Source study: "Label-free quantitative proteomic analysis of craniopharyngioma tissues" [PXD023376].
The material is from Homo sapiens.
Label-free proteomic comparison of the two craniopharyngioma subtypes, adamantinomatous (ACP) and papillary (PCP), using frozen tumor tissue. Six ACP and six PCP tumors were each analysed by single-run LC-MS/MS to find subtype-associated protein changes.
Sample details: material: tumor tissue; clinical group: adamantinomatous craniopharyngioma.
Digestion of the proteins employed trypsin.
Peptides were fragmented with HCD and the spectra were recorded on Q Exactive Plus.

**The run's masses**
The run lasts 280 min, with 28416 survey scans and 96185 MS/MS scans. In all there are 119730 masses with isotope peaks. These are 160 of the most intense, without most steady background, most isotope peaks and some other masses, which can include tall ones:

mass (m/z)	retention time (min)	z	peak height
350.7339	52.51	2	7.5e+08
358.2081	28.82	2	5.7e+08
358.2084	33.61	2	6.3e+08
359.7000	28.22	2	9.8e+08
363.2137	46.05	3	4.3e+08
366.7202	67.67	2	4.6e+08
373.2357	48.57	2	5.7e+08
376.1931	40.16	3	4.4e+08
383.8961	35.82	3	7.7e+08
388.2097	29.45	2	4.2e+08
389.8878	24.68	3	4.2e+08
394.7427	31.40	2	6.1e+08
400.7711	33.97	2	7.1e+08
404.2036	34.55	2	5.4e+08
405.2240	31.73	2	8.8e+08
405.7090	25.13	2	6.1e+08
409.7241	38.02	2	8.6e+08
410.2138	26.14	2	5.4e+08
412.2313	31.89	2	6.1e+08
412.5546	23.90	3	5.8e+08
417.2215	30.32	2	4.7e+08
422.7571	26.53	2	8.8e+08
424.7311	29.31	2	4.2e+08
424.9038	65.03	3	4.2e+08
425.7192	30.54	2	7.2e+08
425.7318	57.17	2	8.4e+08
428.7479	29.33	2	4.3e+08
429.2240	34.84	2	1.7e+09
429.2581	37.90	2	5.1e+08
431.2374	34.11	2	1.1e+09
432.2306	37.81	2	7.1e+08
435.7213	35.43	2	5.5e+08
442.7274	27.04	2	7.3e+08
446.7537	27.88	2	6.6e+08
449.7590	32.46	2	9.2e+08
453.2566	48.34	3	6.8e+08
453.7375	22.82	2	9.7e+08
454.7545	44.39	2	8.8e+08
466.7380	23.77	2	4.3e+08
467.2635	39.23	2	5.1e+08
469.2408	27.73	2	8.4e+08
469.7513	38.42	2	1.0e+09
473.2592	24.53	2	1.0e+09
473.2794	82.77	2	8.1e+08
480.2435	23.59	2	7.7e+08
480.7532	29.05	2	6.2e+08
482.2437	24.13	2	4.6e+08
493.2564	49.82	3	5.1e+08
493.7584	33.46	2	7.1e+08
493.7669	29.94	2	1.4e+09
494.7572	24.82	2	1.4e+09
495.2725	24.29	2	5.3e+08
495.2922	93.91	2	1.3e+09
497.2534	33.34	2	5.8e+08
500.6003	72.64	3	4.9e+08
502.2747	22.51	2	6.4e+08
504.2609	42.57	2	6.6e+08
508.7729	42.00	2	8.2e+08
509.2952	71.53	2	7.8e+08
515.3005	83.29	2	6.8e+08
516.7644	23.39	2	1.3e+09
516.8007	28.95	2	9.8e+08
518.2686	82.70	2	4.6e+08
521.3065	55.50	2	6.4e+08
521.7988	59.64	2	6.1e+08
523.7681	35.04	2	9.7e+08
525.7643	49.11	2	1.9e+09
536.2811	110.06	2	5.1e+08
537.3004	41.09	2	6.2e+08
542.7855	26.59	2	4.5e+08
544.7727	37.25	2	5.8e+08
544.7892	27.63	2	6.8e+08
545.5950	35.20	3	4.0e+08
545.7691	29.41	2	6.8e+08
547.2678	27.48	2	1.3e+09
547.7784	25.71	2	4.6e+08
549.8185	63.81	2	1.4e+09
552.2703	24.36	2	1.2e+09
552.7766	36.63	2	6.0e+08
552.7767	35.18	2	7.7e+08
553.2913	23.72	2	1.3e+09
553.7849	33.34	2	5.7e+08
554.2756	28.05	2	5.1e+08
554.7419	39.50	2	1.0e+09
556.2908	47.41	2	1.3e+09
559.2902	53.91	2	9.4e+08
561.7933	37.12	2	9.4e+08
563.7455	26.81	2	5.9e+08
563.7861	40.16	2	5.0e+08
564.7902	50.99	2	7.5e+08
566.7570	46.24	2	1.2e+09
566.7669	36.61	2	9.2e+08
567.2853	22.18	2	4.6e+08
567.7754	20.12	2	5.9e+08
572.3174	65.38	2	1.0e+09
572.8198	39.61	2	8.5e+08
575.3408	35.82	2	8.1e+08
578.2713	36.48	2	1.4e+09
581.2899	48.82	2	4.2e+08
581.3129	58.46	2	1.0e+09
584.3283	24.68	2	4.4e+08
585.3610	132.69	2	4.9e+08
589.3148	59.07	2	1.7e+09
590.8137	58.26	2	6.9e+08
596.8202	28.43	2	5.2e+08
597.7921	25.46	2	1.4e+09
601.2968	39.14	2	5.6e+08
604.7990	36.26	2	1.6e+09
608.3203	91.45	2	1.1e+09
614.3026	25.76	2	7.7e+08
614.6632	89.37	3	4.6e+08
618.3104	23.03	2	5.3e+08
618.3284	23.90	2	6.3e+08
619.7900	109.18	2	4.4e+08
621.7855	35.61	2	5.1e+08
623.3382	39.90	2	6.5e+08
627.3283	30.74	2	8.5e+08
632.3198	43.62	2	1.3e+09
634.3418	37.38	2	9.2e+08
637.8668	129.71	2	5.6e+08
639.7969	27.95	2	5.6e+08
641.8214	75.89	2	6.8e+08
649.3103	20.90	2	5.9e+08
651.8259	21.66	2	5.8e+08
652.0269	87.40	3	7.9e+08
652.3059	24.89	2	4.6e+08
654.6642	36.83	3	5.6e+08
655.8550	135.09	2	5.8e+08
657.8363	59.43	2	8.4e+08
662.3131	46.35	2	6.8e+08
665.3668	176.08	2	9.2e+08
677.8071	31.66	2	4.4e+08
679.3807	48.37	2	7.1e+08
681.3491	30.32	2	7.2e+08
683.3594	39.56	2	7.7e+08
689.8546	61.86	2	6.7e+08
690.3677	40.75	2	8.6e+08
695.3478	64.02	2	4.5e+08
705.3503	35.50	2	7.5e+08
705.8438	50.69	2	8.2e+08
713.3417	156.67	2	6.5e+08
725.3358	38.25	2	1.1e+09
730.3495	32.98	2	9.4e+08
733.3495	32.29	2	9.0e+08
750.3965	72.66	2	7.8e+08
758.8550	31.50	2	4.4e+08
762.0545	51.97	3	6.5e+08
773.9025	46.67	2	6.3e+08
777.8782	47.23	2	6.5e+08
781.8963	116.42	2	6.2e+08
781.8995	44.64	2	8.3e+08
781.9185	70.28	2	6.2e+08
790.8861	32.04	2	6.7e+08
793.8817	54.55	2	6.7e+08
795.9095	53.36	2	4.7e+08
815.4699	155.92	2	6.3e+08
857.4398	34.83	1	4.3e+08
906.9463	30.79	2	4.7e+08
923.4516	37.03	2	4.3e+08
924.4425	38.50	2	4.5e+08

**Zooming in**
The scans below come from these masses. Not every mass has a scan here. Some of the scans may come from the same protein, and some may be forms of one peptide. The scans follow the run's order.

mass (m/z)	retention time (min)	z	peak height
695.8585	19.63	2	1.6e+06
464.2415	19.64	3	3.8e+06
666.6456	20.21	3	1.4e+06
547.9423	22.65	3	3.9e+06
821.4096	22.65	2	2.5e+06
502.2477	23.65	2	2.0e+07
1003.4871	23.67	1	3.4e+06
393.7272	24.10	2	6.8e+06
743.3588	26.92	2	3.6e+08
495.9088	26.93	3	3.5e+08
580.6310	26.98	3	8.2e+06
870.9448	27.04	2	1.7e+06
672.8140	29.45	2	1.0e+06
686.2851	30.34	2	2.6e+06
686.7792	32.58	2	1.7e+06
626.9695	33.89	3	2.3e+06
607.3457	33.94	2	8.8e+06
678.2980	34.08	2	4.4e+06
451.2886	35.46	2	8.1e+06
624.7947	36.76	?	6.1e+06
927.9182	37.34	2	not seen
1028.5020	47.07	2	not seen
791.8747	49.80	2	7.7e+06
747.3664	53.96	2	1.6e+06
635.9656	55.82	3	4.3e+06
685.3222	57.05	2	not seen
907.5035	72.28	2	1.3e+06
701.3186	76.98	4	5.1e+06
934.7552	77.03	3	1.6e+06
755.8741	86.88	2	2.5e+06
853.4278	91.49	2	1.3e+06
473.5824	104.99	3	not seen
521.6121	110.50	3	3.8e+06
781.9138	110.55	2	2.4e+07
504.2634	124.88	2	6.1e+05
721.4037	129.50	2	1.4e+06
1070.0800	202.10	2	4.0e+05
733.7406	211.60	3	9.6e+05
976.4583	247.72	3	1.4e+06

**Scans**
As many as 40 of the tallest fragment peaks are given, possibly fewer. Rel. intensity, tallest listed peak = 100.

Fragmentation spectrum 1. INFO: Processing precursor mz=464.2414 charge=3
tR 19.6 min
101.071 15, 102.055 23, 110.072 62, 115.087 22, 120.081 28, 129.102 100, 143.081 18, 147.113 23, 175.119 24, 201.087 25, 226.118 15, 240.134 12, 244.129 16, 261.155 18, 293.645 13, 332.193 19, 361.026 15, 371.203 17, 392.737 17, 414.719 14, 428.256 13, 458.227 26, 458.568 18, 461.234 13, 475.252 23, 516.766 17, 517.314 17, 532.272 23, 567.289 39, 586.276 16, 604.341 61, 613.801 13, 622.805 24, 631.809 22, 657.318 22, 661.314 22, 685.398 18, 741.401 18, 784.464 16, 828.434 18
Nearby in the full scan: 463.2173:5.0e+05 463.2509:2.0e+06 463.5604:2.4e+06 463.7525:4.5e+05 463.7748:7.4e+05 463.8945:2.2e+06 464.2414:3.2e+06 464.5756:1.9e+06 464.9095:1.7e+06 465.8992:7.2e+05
Proposed peptide: KETGFSHSQITR
Certainty: 99%
Annotation:
101.071 → immonium Q
102.055 → immonium E
110.072 → immonium H
120.081 → immonium F
175.119 → y1+
240.134 → b2-H2O+
371.203 → y6++
414.719 → y7++
458.568 → p-NH3+++
516.766 → y9++
517.314 → y4+
567.289 → y10++
604.341 → y5+
622.805 → y11-H2O++
631.809 → y11++
741.401 → y6+
828.434 → y7+

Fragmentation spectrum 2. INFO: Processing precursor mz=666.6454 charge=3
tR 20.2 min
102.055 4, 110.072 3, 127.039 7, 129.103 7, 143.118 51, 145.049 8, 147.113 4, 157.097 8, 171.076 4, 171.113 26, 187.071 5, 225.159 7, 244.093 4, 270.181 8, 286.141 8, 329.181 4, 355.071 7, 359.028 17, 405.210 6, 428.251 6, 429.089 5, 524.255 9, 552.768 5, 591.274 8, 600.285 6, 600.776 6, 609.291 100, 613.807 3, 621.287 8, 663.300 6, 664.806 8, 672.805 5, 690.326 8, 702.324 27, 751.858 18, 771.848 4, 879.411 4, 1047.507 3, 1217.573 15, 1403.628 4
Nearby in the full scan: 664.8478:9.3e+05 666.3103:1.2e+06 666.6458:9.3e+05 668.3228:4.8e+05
Proposed peptide: TDLMAFSPGLSPC[Carbamidomethyl]AGSTER picked at isotope +1
Certainty: 30%
Lower-ranked matches: ELC[Carbamidomethyl]LGEMKESSIDDLMK 15%; other 55%
Annotation (best match):
102.055 → immonium E
405.210 → y3+
1217.573 → b12+

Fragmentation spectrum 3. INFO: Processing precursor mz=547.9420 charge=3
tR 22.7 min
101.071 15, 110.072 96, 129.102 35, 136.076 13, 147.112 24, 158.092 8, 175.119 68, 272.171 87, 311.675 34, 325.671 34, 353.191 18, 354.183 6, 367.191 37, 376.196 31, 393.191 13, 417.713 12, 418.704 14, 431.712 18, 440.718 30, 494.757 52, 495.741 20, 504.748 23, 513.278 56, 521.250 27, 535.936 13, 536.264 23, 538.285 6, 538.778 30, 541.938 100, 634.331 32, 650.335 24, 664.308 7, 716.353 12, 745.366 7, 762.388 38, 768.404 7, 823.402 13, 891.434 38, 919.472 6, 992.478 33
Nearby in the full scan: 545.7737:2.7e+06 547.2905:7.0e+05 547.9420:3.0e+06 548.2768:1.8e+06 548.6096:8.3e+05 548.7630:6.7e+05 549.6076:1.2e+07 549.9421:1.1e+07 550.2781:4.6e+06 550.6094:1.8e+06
Proposed peptide: REVAGHTEQLQMSR
Certainty: 99%
Annotation:
101.071 → immonium Q
110.072 → immonium H
158.092 → y1-NH3+
175.119 → y1+
325.671 → b6++
367.191 → b7-H2O++
376.196 → b7++
393.191 → y3+
431.712 → b8-H2O++
440.718 → b8++
495.741 → b9-H2O++
504.748 → b9++
513.278 → b5+
521.250 → y4+
541.938 → p-H2O+++
634.331 → y5+
650.335 → b6+
745.366 → y6-NH3+
762.388 → y6+
891.434 → y7+
992.478 → y8+

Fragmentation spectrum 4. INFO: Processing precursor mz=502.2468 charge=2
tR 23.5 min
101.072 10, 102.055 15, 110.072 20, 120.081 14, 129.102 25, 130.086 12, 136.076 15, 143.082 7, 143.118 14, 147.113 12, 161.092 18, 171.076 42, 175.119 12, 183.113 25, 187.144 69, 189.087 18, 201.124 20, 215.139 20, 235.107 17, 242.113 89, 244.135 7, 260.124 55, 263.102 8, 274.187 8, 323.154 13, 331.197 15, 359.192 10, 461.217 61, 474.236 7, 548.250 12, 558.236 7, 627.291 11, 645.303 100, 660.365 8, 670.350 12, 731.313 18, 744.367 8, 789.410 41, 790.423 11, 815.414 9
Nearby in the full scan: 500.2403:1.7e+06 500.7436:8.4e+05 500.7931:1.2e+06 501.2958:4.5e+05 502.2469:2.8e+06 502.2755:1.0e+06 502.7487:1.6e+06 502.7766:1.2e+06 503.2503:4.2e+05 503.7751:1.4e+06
Proposed peptide: TSAVPSPC[Carbamidomethyl]GK
Certainty: 99%
Annotation:
129.102 → y1-H2O+
130.086 → y1-NH3+
147.113 → y1+
161.092 → a2+
171.076 → b2-H2O+
189.087 → b2+
242.113 → b3-H2O+
260.124 → b3+
323.154 → y6++
331.197 → a4+
359.192 → b4+
461.217 → y4+
548.250 → y5+
627.291 → y6-H2O+
645.303 → y6+
744.367 → y7+
815.414 → y8+

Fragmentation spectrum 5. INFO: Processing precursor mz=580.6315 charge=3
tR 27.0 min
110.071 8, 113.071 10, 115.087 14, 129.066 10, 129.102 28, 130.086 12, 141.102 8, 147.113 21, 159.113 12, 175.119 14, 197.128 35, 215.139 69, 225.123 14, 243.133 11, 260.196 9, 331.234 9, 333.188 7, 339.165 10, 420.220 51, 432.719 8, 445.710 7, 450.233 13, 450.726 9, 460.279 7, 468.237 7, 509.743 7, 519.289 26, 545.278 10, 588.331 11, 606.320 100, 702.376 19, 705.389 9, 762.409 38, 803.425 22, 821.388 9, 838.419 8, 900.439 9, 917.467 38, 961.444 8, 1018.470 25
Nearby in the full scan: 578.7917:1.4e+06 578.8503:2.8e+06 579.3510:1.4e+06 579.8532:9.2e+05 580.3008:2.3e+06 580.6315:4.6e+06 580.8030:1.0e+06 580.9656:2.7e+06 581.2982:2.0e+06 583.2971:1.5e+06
Proposed peptide: APSIHGGSGGR[Deamidated]GVSVSSAR
Certainty: 40%
Lower-ranked matches: other 60%
Annotation:
110.071 → immonium H
141.102 → a2+
175.119 → y1+
333.188 → y3+
420.220 → y4+
509.743 → b12-NH3++
519.289 → y5+
545.278 → b6-H2O+
606.320 → y6+
705.389 → y7+
762.409 → y8+
821.388 → b10+
961.444 → b11-NH3+
1018.470 → b12-NH3+

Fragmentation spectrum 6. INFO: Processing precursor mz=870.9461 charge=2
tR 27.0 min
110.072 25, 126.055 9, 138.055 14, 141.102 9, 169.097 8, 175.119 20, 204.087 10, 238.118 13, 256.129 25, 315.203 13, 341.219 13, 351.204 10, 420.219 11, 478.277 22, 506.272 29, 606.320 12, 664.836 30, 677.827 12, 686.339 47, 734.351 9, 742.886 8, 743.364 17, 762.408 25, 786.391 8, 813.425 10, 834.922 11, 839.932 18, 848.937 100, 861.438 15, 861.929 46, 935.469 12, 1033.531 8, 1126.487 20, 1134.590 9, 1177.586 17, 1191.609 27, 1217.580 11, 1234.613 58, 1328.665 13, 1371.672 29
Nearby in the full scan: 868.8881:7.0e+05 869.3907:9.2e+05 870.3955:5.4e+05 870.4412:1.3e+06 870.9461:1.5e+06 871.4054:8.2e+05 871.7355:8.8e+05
Proposed peptide: APSIHGGSGGRGVSVSSAR picked at isotope +2
Certainty: 90%
Annotation:
110.072 → immonium H
141.102 → a2+
169.097 → b2+
175.119 → y1+
238.118 → b3-H2O+
256.129 → b3+
351.204 → b4-H2O+
420.219 → y4+
478.277 → a5+
506.272 → b5+
606.320 → y6+
762.408 → y8+
861.438 → p-NH3++

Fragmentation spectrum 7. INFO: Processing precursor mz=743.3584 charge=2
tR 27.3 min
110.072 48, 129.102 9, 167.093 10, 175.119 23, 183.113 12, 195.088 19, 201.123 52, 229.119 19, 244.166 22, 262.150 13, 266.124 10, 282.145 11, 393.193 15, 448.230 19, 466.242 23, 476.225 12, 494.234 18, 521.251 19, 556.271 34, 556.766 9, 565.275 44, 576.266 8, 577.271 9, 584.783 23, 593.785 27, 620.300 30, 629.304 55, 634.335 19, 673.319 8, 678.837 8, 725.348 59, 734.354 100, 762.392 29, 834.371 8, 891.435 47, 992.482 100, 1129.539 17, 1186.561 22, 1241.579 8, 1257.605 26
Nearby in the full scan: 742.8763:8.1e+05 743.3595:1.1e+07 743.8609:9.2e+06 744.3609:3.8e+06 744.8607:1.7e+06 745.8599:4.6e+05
Against scan 3, this peptide measures about 156.10 Da lighter. Shared peaks include that scan's y1+, y3+, y4+, y5+, y6+, y7+ and y8+. Shifted by that mass: that scan's b6+ to 494.234 (b5+ here).
Proposed peptide: EVAGHTEQLQMSR
Certainty: 99%
Annotation:
110.072 → immonium H
167.093 → GH-CO internal
175.119 → y1+
195.088 → GH internal
201.123 → a2+
229.119 → b2+
262.150 → y2+
266.124 → AGH internal
282.145 → b3-H2O+
393.193 → y3+
466.242 → a5+
476.225 → b5-H2O+
494.234 → b5+
521.251 → y4+
556.271 → y9-H2O++
556.766 → y9-NH3++
565.275 → y9++
577.271 → b6-H2O+
584.783 → y10-H2O++
593.785 → y10++
620.300 → y11-H2O++
629.304 → y11++
634.335 → y5+
678.837 → y12++
734.354 → p-H2O++
762.392 → y6+
834.371 → b8-H2O+
891.435 → y7+
992.482 → y8+
1129.539 → y9+
1186.561 → y10+
1257.605 → y11+

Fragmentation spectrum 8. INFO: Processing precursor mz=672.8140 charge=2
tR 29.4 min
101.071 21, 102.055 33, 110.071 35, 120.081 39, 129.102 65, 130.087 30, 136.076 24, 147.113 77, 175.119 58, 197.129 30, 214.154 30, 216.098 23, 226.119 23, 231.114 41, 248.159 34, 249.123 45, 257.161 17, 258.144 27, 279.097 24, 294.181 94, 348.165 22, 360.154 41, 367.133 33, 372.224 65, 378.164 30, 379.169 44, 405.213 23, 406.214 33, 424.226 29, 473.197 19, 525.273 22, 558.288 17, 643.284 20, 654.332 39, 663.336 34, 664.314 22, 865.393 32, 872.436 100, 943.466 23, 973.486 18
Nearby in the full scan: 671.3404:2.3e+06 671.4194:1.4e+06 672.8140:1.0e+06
Proposed peptide: ADTNAPTDIDSPK
Certainty: 90%
Annotation:
129.102 → y1-H2O+
130.087 → y1-NH3+
147.113 → y1+
473.197 → b5+
664.314 → p-NH3++
872.436 → y8+
943.466 → y9+

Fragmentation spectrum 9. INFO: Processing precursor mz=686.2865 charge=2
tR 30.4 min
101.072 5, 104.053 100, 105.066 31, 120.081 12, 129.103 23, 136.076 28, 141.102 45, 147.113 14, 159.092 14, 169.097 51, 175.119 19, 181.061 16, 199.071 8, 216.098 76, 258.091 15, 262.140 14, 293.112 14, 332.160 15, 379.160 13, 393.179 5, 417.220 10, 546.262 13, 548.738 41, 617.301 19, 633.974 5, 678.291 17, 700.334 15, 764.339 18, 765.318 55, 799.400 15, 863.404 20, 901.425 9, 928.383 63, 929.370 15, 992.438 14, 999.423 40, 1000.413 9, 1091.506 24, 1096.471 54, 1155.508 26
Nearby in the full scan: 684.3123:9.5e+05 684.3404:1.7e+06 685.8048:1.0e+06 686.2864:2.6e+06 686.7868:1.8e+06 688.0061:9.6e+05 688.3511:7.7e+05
Proposed peptide: GSMPAYSGNNMDK
Certainty: 99%
Annotation:
104.053 → immonium M
129.103 → y1-H2O+
136.076 → immonium Y
141.102 → PA-CO internal
147.113 → y1+
169.097 → PA internal
258.091 → b3-H2O+
262.140 → y2+
332.160 → PAY internal
379.160 → AYSG internal
393.179 → y3+
548.738 → y10++
678.291 → y6+
765.318 → y7+
928.383 → y8+
999.423 → y9+
1096.471 → y10+

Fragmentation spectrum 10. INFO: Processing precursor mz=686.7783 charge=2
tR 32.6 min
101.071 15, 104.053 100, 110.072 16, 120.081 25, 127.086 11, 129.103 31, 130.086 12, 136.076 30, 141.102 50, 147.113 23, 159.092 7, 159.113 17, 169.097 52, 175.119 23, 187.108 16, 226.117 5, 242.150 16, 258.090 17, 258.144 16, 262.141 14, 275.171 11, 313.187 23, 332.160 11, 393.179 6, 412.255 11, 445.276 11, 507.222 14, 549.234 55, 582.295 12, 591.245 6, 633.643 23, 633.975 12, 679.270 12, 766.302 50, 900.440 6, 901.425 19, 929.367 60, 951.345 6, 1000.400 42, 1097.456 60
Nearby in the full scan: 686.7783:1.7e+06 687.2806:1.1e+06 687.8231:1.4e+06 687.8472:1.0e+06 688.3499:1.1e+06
Compared with scan 9, this peptide measures about 0.98 Da heavier. The peaks in common include that scan's y1+, y2+ and y3+. Moved by the same mass: that scan's y6+ to 679.270, y7+ to 766.302, y8+ to 929.367, y9+ to 1000.400, y10+ to 1097.456.
Proposed peptide: GSMPAYSGN[Deamidated]NMDK
Certainty: 95%
Annotation:
104.053 → immonium M
129.103 → y1-H2O+
130.086 → y1-NH3+
136.076 → immonium Y
141.102 → PA-CO internal
147.113 → y1+
169.097 → PA internal
258.090 → b3-H2O+
262.141 → y2+
332.160 → PAY internal
393.179 → y3+
507.222 → y4+
549.234 → y10++
591.245 → PAYSGN[Deamidated] internal
679.270 → y6+
766.302 → y7+
929.367 → y8+
1000.400 → y9+
1097.456 → y10+

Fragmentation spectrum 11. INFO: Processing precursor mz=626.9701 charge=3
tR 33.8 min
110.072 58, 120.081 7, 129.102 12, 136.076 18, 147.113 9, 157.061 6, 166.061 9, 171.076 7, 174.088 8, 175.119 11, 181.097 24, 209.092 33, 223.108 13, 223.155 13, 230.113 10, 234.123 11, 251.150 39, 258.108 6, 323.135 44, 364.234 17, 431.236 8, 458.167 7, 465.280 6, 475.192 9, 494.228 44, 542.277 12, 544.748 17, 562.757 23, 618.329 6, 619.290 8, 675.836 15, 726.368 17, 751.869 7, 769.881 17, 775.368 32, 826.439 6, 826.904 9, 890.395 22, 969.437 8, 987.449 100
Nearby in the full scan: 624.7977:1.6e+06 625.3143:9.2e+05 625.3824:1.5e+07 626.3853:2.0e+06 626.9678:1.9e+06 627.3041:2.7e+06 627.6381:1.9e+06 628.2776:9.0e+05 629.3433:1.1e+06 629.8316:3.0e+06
Proposed peptide: EPNSTILHPN[Deamidated]GGTEQGAR
Certainty: 99%
Annotation:
110.072 → immonium H
175.119 → y1+
209.092 → b2-H2O+
223.155 → LH-CO internal
230.113 → EQ-CO internal
251.150 → LH internal
258.108 → EQ internal
323.135 → b3-H2O+
364.234 → ILH internal
431.236 → y4+
465.280 → TILH internal
494.228 → y10++
562.757 → y11++
675.836 → y13++
726.368 → y14++
769.881 → y15++
775.368 → y8+
826.904 → y16++
890.395 → y9+
969.437 → y10-H2O+
987.449 → y10+

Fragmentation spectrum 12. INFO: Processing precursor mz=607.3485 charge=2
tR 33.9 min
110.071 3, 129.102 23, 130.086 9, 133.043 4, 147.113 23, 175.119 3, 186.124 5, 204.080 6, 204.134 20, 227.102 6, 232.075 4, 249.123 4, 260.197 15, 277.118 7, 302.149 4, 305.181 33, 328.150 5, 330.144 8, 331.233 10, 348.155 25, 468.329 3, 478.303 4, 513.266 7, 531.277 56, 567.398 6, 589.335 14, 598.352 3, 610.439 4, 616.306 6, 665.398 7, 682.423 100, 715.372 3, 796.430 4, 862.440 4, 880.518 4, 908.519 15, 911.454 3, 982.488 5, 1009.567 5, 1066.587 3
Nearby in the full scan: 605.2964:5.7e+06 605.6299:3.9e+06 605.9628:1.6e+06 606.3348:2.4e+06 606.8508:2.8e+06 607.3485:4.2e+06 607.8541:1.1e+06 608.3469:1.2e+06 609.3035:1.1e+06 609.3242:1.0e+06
Proposed peptide: RVVIVDPETGK picked at isotope +1
Certainty: 85%
Lower-ranked matches: other 15%
Annotation:
129.102 → y1-H2O+
130.086 → y1-NH3+
147.113 → y1+
186.124 → y2-H2O+
204.134 → y2+
227.102 → PE internal
305.181 → y3+
328.150 → PET internal
468.329 → b4+
513.266 → y5-H2O+
531.277 → y5+
567.398 → b5+
665.398 → b6-NH3+
682.423 → b6+
880.518 → a8+
908.519 → b8+
1009.567 → b9+
1066.587 → b10+

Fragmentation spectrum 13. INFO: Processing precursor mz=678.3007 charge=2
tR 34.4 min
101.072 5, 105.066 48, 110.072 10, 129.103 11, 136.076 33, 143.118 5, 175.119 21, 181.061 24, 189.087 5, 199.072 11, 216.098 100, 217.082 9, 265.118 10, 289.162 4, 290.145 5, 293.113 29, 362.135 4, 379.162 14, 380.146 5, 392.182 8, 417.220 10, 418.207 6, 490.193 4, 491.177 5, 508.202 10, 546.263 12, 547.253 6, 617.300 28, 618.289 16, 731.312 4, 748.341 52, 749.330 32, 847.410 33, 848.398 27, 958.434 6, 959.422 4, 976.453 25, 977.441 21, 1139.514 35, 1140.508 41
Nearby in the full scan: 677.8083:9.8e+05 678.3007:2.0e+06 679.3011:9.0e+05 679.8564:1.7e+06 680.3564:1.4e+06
Proposed peptide: SQYEVMAEQN[Deamidated]R
Certainty: 70%
Lower-ranked matches: SQYEVMAEQ[Deamidated]NR 20%
Annotation (best match):
101.072 → immonium Q
136.076 → immonium Y
175.119 → y1+
199.072 → b2-NH3+
216.098 → b2+
265.118 → YE-CO internal
290.145 → y2+
293.113 → YE internal
362.135 → b3-NH3+
379.162 → b3+
392.182 → YEV internal
418.207 → y3+
490.193 → b4-H2O+
491.177 → b4-NH3+
508.202 → b4+
547.253 → y4+
618.289 → y5+
731.312 → y6-H2O+
749.330 → y6+
848.398 → y7+
959.422 → y8-H2O+
977.441 → y8+
1140.508 → y9+

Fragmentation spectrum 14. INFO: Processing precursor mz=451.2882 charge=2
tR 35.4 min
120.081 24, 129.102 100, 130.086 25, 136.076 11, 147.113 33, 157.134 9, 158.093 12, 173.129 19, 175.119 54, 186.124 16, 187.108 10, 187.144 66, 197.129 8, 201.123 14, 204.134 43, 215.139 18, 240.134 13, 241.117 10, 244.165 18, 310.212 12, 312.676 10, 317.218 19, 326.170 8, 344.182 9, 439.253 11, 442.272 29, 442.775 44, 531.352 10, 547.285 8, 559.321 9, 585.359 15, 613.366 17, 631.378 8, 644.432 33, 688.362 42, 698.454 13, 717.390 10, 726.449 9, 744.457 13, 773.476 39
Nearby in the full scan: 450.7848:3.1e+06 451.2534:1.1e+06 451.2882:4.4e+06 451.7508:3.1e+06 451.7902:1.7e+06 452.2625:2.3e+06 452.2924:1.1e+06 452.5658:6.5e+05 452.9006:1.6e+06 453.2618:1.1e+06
Proposed peptide: KELTLLGK
Certainty: 99%
Annotation:
129.102 → y1-H2O+
130.086 → y1-NH3+
147.113 → y1+
186.124 → y2-H2O+
187.108 → y2-NH3+
204.134 → y2+
240.134 → b2-H2O+
241.117 → b2-NH3+
317.218 → y3+
326.170 → ELT-H2O internal
344.182 → ELT internal
442.775 → p-NH3++
531.352 → y5+
585.359 → b5+
644.432 → y6+
773.476 → y7+

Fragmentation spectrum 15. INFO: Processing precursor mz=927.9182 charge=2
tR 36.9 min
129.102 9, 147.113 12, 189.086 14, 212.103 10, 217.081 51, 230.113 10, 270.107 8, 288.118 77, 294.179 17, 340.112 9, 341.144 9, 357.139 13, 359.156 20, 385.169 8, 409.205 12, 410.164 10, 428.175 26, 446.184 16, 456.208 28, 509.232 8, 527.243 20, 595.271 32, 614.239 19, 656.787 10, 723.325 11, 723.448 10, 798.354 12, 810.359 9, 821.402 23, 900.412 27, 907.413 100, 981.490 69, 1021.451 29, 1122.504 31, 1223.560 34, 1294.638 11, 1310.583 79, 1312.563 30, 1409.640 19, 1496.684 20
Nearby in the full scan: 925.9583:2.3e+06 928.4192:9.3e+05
Proposed peptide: EGTFRNENSPEMC[Carbamidomethyl]RK
Certainty: 85%
Lower-ranked matches: other 15%
Annotation:
129.102 → y1-H2O+
147.113 → y1+
270.107 → b3-H2O+
288.118 → b3+
428.175 → ENSP internal
723.325 → y5+
907.413 → y7+
1021.451 → y8+

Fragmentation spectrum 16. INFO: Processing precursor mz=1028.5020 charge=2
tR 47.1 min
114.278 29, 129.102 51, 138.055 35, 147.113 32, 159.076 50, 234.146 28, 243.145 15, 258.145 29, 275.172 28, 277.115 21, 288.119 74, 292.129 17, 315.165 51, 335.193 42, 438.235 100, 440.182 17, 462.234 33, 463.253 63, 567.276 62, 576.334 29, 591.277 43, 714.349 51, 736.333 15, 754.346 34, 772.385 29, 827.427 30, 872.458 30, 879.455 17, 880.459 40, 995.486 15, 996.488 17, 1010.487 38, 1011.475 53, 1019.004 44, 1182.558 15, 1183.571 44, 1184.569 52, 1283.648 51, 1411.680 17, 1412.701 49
Proposed peptide: SAVGFEYQGKTEKHESQK picked at isotope +3
Certainty: 75%
Lower-ranked matches: SAVGFEYQ[Deamidated]GKTEKHESQK picked at isotope +2 10%; other 15%
Annotation (best match):
129.102 → y1-H2O+
147.113 → y1+
159.076 → b2+
258.145 → b3+
275.172 → y2+
315.165 → b4+
440.182 → FEY internal
462.234 → b5+
591.277 → b6+
736.333 → b7-H2O+
754.346 → b7+

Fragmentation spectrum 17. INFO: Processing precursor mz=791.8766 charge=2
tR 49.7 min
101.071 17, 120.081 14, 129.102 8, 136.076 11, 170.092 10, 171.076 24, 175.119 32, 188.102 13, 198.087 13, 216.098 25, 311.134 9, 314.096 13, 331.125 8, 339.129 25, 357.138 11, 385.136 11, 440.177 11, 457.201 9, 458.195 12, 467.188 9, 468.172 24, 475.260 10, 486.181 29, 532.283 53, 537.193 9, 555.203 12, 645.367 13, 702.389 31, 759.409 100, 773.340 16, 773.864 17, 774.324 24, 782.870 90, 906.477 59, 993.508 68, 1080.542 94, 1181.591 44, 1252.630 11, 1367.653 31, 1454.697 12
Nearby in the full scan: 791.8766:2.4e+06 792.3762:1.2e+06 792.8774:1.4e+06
Proposed peptide: QSS[Formyl]ATSSFGGLGGGSVR
Certainty: 90%
Annotation:
101.071 → a1+
120.081 → immonium F
175.119 → y1+
188.102 → a2+
198.087 → b2-H2O+
216.098 → b2+
314.096 → b3-NH3+
331.125 → b3+
385.136 → b4-NH3+
475.260 → y5+
486.181 → b5-NH3+
532.283 → y6+
645.367 → y7+
702.389 → y8+
759.409 → y9+
782.870 → p-H2O++
906.477 → y10+
993.508 → y11+
1080.542 → y12+
1181.591 → y13+
1252.630 → y14+
1367.653 → y15+
1454.697 → y16+

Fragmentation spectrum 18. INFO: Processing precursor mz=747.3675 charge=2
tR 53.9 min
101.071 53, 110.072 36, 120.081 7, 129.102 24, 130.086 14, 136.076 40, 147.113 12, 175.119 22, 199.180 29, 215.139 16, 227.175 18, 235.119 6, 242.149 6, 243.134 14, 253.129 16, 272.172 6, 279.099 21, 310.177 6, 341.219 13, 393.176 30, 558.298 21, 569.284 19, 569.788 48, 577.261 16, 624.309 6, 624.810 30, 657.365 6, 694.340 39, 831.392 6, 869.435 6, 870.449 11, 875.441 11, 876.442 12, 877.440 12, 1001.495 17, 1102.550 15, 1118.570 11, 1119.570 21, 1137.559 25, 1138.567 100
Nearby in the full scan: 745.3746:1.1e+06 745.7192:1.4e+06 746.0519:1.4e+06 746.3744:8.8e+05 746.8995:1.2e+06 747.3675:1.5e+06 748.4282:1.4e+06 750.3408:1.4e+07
Proposed peptide: YDITGLHPGTEYK
Certainty: 99%
Annotation:
110.072 → immonium H
129.102 → y1-H2O+
130.086 → y1-NH3+
136.076 → immonium Y
147.113 → y1+
279.099 → b2+
310.177 → y2+
694.340 → y6+
831.392 → y7+
1001.495 → y9+
1102.550 → y10+

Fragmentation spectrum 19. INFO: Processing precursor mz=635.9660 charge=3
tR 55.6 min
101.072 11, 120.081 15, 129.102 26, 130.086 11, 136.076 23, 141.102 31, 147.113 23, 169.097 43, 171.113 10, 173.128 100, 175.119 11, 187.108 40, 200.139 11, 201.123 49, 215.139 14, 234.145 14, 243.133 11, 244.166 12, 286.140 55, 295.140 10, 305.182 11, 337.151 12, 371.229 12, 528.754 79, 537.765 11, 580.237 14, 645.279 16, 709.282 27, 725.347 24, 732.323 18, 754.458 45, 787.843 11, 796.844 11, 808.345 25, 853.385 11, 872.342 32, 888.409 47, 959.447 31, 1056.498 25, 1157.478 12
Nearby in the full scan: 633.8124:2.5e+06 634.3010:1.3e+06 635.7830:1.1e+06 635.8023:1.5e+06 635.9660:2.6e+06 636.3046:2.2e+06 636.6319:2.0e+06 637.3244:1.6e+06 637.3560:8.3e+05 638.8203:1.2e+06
Proposed peptide: SLLEGQEDHYNN[Deamidated]LSASK
Certainty: 45%
Lower-ranked matches: SLLEGQEDHYN[Deamidated]NLSASK 30%; SLLEGQ[Deamidated]EDHYNNLSASK 5%; other 20%
Annotation (best match):
101.072 → immonium Q
129.102 → y1-H2O+
130.086 → y1-NH3+
136.076 → immonium Y
147.113 → y1+
173.128 → a2+
201.123 → b2+
234.145 → y2+
305.182 → y3+
732.323 → y13++
787.843 → y14-H2O++
796.844 → y14++
853.385 → y15++

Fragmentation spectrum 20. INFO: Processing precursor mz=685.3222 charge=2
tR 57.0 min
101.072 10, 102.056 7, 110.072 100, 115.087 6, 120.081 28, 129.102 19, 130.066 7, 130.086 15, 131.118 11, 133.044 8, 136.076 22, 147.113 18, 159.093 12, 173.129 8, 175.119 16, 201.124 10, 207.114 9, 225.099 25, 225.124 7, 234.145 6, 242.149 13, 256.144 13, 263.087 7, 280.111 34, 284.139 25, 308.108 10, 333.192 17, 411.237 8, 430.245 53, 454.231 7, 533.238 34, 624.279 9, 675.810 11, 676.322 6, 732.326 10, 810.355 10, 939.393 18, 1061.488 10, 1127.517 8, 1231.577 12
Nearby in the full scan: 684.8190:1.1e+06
Proposed peptide: HSEGVNWEPWK picked at isotope +1
Certainty: 99%
Annotation:
102.056 → immonium E
110.072 → immonium H
129.102 → y1-H2O+
130.086 → y1-NH3+
147.113 → y1+
159.093 → immonium W
225.099 → b2+
256.144 → PW-CO internal
284.139 → PW internal
333.192 → y2+
430.245 → y3+
624.279 → b6+
675.810 → p-H2O++
810.355 → b7+
939.393 → b8+
1127.517 → y9-NH3+
1231.577 → y10+

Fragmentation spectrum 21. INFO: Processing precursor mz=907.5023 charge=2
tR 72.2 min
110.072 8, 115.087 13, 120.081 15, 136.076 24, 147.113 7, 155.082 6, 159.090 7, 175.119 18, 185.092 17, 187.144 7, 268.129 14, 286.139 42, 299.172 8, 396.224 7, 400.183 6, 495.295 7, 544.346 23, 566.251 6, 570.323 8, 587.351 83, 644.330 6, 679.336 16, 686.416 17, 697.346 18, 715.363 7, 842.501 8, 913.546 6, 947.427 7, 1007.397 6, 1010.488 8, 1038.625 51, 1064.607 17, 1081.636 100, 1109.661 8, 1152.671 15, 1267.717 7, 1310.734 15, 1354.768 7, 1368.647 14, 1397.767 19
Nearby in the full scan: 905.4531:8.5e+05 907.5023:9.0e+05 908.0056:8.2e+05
Proposed peptide: TTTLSGTAPAAGVVPSR[Deamidated]VK
Certainty: 85%
Lower-ranked matches: other 15%
Annotation:
147.113 → y1+
185.092 → b2-H2O+
286.139 → b3-H2O+
299.172 → AAGV internal
396.224 → PAAGV internal
495.295 → PAAGVV internal
570.323 → y5-NH3+
587.351 → y5+
644.330 → b7-H2O+
686.416 → y6+
715.363 → b8-H2O+
842.501 → y8+
913.546 → y9+
1064.607 → y11-NH3+
1081.636 → y11+
1152.671 → y12+
1310.734 → y14+
1397.767 → y15+

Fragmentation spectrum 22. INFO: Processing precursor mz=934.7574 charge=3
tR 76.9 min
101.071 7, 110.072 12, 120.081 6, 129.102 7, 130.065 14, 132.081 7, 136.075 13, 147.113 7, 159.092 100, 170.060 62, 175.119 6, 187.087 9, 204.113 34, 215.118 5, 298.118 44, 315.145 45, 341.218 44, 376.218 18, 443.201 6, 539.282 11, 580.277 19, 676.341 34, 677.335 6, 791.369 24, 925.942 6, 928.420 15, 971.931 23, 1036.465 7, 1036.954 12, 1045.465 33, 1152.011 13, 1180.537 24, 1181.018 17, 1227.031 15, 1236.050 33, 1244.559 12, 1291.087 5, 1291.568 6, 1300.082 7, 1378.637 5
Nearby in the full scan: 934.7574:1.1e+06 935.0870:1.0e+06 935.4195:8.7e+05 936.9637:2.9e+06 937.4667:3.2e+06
Proposed peptide: WQQGNVFSC[Carbamidomethyl]SVMHEALHN[Deamidated]HYTQK
Certainty: 99%
Annotation:
101.071 → immonium Q
110.072 → immonium H
120.081 → immonium F
129.102 → y1-H2O+
136.075 → immonium Y
147.113 → y1+
159.092 → immonium W
298.118 → b2-NH3+
315.145 → b2+
376.218 → y3+
443.201 → b3+
539.282 → y4+
676.341 → y5+
791.369 → y6+
928.420 → y7+
971.931 → y16++
1036.465 → y17-H2O++
1036.954 → y17-NH3++
1045.465 → y17++
1152.011 → y19++
1180.537 → y20++
1236.050 → y21-NH3++
1244.559 → y21++
1300.082 → y22-NH3++
1378.637 → y11+

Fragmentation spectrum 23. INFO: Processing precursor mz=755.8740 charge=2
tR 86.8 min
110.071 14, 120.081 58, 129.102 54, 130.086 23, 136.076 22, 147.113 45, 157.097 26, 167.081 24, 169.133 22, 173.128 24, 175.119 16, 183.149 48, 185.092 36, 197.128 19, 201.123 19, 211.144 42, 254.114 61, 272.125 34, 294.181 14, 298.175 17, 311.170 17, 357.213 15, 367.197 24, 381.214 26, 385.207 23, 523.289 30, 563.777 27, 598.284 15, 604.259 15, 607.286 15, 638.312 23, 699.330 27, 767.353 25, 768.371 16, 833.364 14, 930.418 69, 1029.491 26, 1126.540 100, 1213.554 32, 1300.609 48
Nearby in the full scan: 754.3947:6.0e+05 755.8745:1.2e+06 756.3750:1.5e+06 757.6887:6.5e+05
Proposed peptide: LPSSPVYEDAASFK
Certainty: 99%
Annotation:
120.081 → immonium F
129.102 → y1-H2O+
130.086 → y1-NH3+
136.076 → immonium Y
147.113 → y1+
157.097 → PS-CO internal
167.081 → PS-H2O internal
169.133 → PV-CO internal
183.149 → a2+
185.092 → PS internal
197.128 → PV internal
211.144 → b2+
254.114 → PSS-H2O internal
272.125 → PSS internal
294.181 → y2+
298.175 → b3+
357.213 → a4+
367.197 → b4-H2O+
381.214 → y3+
385.207 → b4+
523.289 → y5+
563.777 → y10++
598.284 → y11-H2O++
604.259 → PVYED internal
607.286 → y11++
638.312 → y6+
699.330 → y13++
767.353 → y7+
930.418 → y8+
1029.491 → y9+
1126.540 → y10+
1213.554 → y11+
1300.609 → y12+

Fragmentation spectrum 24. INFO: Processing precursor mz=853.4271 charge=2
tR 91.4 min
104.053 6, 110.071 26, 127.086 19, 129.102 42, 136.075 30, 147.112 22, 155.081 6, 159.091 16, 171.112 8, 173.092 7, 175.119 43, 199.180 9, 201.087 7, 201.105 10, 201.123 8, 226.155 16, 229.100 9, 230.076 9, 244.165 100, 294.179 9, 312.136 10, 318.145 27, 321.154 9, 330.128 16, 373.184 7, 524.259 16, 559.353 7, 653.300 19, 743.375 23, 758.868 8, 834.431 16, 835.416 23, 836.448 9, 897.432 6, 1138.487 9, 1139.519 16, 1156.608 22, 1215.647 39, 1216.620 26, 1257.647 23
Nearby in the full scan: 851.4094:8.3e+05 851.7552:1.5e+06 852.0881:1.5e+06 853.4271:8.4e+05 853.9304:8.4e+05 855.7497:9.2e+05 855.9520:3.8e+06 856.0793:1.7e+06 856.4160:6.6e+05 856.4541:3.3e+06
Proposed peptide: YGPMTGQEVAEVTVPK
Certainty: 90%
Annotation:
104.053 → immonium M
129.102 → y1-H2O+
136.075 → immonium Y
147.112 → y1+
226.155 → y2-H2O+
244.165 → y2+
318.145 → b3+
743.375 → y14++
1156.608 → y11+
1257.647 → y12+

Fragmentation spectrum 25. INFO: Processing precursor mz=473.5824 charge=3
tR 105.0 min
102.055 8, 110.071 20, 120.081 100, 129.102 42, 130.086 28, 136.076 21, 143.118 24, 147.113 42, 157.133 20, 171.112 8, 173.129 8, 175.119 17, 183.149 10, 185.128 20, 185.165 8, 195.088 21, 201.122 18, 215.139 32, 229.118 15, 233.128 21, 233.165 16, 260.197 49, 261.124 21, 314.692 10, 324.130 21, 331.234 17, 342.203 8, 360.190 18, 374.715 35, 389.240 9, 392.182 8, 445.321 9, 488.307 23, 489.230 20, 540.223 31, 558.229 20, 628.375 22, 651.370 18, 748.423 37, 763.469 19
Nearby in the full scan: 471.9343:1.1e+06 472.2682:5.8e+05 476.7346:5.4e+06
Proposed peptide: GHEFSIPYVELK
Certainty: 99%
Annotation:
102.055 → immonium E
110.071 → immonium H
120.081 → immonium F
129.102 → y1-H2O+
130.086 → y1-NH3+
136.076 → immonium Y
147.113 → y1+
173.129 → SI-CO internal
195.088 → b2+
201.122 → SI internal
229.118 → VE internal
233.128 → PY-CO internal
260.197 → y2+
261.124 → PY internal
324.130 → b3+
342.203 → VEL internal
360.190 → PYV internal
374.715 → y6++
389.240 → y3+
392.182 → YVE internal
488.307 → y4+
489.230 → PYVE internal
540.223 → b5-H2O+
558.229 → b5+
651.370 → y5+
748.423 → y6+

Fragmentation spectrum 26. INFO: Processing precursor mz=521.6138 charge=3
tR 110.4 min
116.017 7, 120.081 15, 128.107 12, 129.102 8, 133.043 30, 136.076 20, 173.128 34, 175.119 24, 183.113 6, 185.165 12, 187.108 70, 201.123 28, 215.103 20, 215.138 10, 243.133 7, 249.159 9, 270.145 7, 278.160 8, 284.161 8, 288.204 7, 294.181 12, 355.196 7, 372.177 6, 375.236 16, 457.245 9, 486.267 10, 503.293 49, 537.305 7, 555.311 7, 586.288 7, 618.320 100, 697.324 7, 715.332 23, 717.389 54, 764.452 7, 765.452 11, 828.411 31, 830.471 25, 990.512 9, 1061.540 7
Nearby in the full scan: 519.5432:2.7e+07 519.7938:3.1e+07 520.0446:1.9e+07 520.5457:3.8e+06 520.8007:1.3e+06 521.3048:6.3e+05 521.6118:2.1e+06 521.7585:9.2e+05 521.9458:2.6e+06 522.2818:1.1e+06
Proposed peptide: VTSLTAC[Carbamidomethyl]LVDQSLR
Certainty: 99%
Annotation:
133.043 → immonium C(cam)
173.128 → a2+
175.119 → y1+
183.113 → b2-H2O+
187.108 → VD-CO internal
201.123 → b2+
215.103 → VD internal
215.138 → LT internal
270.145 → b3-H2O+
288.204 → y2+
375.236 → y3+
486.267 → y4-NH3+
503.293 → y4+
555.311 → b6-H2O+
618.320 → y5+
717.389 → y6+
830.471 → y7+
990.512 → y8+
1061.540 → y9+

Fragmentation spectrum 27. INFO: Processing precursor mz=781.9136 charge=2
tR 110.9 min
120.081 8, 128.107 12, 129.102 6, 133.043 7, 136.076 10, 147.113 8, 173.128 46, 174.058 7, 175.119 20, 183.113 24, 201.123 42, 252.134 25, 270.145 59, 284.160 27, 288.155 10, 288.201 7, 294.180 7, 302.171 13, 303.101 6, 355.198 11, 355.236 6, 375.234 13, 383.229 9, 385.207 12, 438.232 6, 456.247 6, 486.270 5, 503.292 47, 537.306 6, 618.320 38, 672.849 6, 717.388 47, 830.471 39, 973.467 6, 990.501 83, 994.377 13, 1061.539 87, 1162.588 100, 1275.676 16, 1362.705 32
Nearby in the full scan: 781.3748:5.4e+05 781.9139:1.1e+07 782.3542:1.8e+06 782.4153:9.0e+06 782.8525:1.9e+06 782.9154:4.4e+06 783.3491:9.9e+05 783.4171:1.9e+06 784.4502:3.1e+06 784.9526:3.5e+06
The same neutral mass as scan 26, in a different charge state. The peaks in common include that scan's y2+, y3+, y4+, y5+, y6+, y7+, y8+ and y9+.
Proposed peptide: VTSLTAC[Carbamidomethyl]LVDQSLR
Certainty: 99%
Annotation:
133.043 → immonium C(cam)
173.128 → a2+
175.119 → y1+
183.113 → b2-H2O+
201.123 → b2+
270.145 → b3-H2O+
284.160 → TSL-H2O internal
288.155 → b3+
288.201 → y2+
302.171 → TSL internal
375.234 → y3+
383.229 → b4-H2O+
456.247 → LVDQ internal
486.270 → y4-NH3+
503.292 → y4+
618.320 → y5+
672.849 → y12-H2O++
717.388 → y6+
830.471 → y7+
973.467 → y8-NH3+
990.501 → y8+
1061.539 → y9+
1162.588 → y10+
1275.676 → y11+
1362.705 → y12+

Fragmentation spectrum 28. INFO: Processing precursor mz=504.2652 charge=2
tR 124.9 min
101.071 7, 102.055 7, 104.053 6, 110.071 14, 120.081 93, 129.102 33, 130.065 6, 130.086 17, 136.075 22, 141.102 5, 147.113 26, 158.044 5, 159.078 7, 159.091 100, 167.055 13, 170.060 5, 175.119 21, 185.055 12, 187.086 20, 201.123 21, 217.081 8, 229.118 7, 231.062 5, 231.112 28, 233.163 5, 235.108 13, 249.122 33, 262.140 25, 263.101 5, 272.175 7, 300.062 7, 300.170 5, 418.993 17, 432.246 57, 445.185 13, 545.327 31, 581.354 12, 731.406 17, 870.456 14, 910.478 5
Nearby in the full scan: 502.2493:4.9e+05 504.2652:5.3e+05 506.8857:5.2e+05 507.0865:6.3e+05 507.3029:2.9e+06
Proposed peptide: EFWLGLDK
Certainty: 99%
Annotation:
102.055 → a1+
120.081 → immonium F
129.102 → y1-H2O+
130.086 → y1-NH3+
147.113 → y1+
159.091 → immonium W
201.123 → LD-CO internal
229.118 → LD internal
249.122 → a2+
262.140 → y2+
272.175 → WL-CO internal
300.170 → WL internal
432.246 → y4+
445.185 → b3-H2O+
545.327 → y5+
731.406 → y6+

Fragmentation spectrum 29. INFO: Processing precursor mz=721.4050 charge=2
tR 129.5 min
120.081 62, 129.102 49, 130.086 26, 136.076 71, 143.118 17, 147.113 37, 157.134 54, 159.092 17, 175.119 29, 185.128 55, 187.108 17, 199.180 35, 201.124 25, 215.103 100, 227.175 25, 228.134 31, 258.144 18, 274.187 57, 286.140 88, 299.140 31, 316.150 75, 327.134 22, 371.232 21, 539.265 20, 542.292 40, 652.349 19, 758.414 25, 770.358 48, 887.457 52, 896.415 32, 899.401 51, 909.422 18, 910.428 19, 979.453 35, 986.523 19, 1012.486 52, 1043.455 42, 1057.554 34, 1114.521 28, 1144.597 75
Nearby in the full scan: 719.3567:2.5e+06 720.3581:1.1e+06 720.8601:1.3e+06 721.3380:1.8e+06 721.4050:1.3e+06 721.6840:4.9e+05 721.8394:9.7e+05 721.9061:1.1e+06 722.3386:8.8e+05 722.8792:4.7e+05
Proposed peptide: ALISGIEAQLGDVR
Certainty: 99%
Annotation:
157.134 → a2+
175.119 → y1+
185.128 → b2+
258.144 → ISG internal
274.187 → y2+
286.140 → LGD internal
542.292 → y5-NH3+
758.414 → y7+
887.457 → y8+
1057.554 → y10+
1144.597 → y11+

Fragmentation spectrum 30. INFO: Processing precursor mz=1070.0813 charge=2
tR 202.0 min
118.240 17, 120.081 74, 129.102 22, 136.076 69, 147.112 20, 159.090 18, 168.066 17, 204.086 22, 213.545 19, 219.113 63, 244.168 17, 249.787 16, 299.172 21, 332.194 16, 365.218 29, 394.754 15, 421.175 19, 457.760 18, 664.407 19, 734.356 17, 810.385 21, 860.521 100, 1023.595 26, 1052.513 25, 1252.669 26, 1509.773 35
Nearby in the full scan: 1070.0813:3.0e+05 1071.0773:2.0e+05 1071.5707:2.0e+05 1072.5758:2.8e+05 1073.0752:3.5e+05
Proposed peptide: FALQGLEQGATYPVSLVAFK
Certainty: 90%
Annotation:
120.081 → immonium F
129.102 → y1-H2O+
136.076 → immonium Y
147.112 → y1+
219.113 → b2+
299.172 → LQG internal
332.194 → b3+
365.218 → y3+
664.407 → y6+
860.521 → y8+
1023.595 → y9+
1252.669 → y12+
1509.773 → y14+

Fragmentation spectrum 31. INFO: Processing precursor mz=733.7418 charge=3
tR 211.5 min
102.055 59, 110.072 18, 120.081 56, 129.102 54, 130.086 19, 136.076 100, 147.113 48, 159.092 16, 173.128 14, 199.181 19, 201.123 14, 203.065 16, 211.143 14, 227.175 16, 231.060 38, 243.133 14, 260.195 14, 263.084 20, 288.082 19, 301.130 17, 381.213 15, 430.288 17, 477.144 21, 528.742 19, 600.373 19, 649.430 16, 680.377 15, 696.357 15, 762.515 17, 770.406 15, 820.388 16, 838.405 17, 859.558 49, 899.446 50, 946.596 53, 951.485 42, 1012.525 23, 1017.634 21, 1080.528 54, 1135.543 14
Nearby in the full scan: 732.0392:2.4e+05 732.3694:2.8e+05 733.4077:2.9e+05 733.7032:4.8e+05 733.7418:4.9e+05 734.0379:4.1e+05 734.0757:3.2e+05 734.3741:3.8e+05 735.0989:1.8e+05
Proposed peptide: DN[Deamidated]GIRPPSLETASPLYLLLK picked at isotope +1
Certainty: 90%
Annotation:
102.055 → immonium E
129.102 → y1-H2O+
130.086 → y1-NH3+
136.076 → immonium Y
147.113 → y1+
173.128 → SL-CO internal
199.181 → LL-CO internal
201.123 → SL internal
203.065 → a2+
211.143 → PL internal
227.175 → LL internal
231.060 → b2+
243.133 → LE internal
260.195 → y2+
288.082 → b3+
430.288 → y7++
600.373 → PLYLL internal
649.430 → y5+
762.515 → y6+
820.388 → b8-H2O+
838.405 → b8+
859.558 → y7+
946.596 → y8+
951.485 → b9+
1017.634 → y9+
1080.528 → b10+

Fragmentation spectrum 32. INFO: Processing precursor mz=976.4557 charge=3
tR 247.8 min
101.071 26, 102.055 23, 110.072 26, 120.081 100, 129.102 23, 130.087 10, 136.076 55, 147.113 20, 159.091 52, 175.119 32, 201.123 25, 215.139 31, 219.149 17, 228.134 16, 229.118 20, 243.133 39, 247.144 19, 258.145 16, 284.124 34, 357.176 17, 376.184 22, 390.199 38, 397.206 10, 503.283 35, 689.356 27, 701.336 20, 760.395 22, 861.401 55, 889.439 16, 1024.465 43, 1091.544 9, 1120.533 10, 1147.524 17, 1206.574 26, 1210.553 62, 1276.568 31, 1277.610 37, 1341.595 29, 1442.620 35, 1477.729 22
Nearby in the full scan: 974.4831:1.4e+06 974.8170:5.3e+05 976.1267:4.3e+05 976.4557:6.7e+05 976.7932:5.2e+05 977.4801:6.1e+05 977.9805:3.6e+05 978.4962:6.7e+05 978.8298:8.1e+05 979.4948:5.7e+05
Proposed peptide: none found

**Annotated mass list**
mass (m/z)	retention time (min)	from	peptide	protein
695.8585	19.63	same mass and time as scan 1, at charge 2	KETGFSHSQITR	CHP1
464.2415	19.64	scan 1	KETGFSHSQITR	CHP1
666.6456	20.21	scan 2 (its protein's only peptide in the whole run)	TDLMAFSPGLSPC[Carbamidomethyl]AGSTER picked at isotope +1 (only a guess)	PCDHA9, if the peptide is right (rests on one peptide)
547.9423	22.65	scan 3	REVAGHTEQLQMSR	KRT19 (or a close relative)
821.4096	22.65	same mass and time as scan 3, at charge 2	REVAGHTEQLQMSR	KRT19 (or a close relative)
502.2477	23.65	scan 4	TSAVPSPC[Carbamidomethyl]GK	ACADVL
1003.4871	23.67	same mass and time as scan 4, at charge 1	TSAVPSPC[Carbamidomethyl]GK	ACADVL
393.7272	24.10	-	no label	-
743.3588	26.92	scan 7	EVAGHTEQLQMSR	KRT19 (or a close relative)
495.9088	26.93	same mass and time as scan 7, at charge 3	EVAGHTEQLQMSR	KRT19 (or a close relative)
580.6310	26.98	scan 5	APSIHGGSGGR[Deamidated]GVSVSSAR (only a guess)	KRT19 (or a close relative), if the peptide is right
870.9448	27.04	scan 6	APSIHGGSGGRGVSVSSAR picked at isotope +2	KRT19 (or a close relative)
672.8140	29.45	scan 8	ADTNAPTDIDSPK	TNN
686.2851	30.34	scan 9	GSMPAYSGNNMDK	CYBRD1
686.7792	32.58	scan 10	GSMPAYSGN[Deamidated]NMDK	CYBRD1
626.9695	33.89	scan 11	EPNSTILHPN[Deamidated]GGTEQGAR	CYBRD1
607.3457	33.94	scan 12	RVVIVDPETGK picked at isotope +1	PLEC
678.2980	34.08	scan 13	SQYEVMAEQN[Deamidated]R (site uncertain)	KRT19 (or a close relative)
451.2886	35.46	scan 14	KELTLLGK	TFAM
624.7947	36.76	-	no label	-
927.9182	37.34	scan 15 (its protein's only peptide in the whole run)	EGTFRNENSPEMC[Carbamidomethyl]RK	TNFRSF10C (rests on one peptide)
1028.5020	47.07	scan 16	SAVGFEYQGKTEKHESQK picked at isotope +3 (uncertain)	CTTN
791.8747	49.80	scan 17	QSS[Formyl]ATSSFGGLGGGSVR	KRT19 (or a close relative)
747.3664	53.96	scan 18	YDITGLHPGTEYK	TNN
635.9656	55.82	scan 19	SLLEGQEDHYNN[Deamidated]LSASK (site uncertain)	KRT19 (or a close relative)
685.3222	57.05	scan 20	HSEGVNWEPWK picked at isotope +1	TNN
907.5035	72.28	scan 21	TTTLSGTAPAAGVVPSR[Deamidated]VK	MAP4
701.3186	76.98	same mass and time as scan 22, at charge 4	WQQGNVFSC[Carbamidomethyl]SVMHEALHN[Deamidated]HYTQK	Immunoglobulin gamma-1 heavy chain (P0DOX5) (or a close relative)
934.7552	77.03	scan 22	WQQGNVFSC[Carbamidomethyl]SVMHEALHN[Deamidated]HYTQK	Immunoglobulin gamma-1 heavy chain (P0DOX5) (or a close relative)
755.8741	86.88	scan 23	LPSSPVYEDAASFK	CTTN
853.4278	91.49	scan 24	YGPMTGQEVAEVTVPK	TNN
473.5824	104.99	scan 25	GHEFSIPYVELK	TNN
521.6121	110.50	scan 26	VTSLTAC[Carbamidomethyl]LVDQSLR	THY1
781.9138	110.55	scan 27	VTSLTAC[Carbamidomethyl]LVDQSLR	THY1
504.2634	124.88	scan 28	EFWLGLDK	TNN
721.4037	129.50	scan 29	ALISGIEAQLGDVR	KRT19 (or a close relative)
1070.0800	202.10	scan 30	FALQGLEQGATYPVSLVAFK	TNN
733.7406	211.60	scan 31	DN[Deamidated]GIRPPSLETASPLYLLLK picked at isotope +1	EPB42
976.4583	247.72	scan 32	no label	-

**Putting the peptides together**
- Scans 3, 6, 7, 13, 17, 19 and 29: 7 peptides of Keratin, type I cytoskeletal 19 (KRT19, P08727). These scans cover residues 8-24, 33-51, 254-264, 280-293, 340-353 and 382-398 of its 400 residues. Scan 5 may belong here too.
- Scans 8, 18, 20, 24, 25, 28 and 30: 7 peptides of Tenascin-N (TNN, Q9UQP3). These scans cover residues 385-400, 408-420, 612-624, 1026-1045, 1139-1146 and 1251-1273 of its 1299 residues.
- Scans 9, 10 and 11: 2 peptides of Plasma membrane ascorbate-dependent reductase CYBRD1 (CYBRD1, Q53TN4). These scans cover residues 229-259 of its 286 residues.
- Scans 16 and 23: 2 peptides of Src substrate cortactin (CTTN, Q14247). These scans cover residues 209-226 and 415-428 of its 550 residues.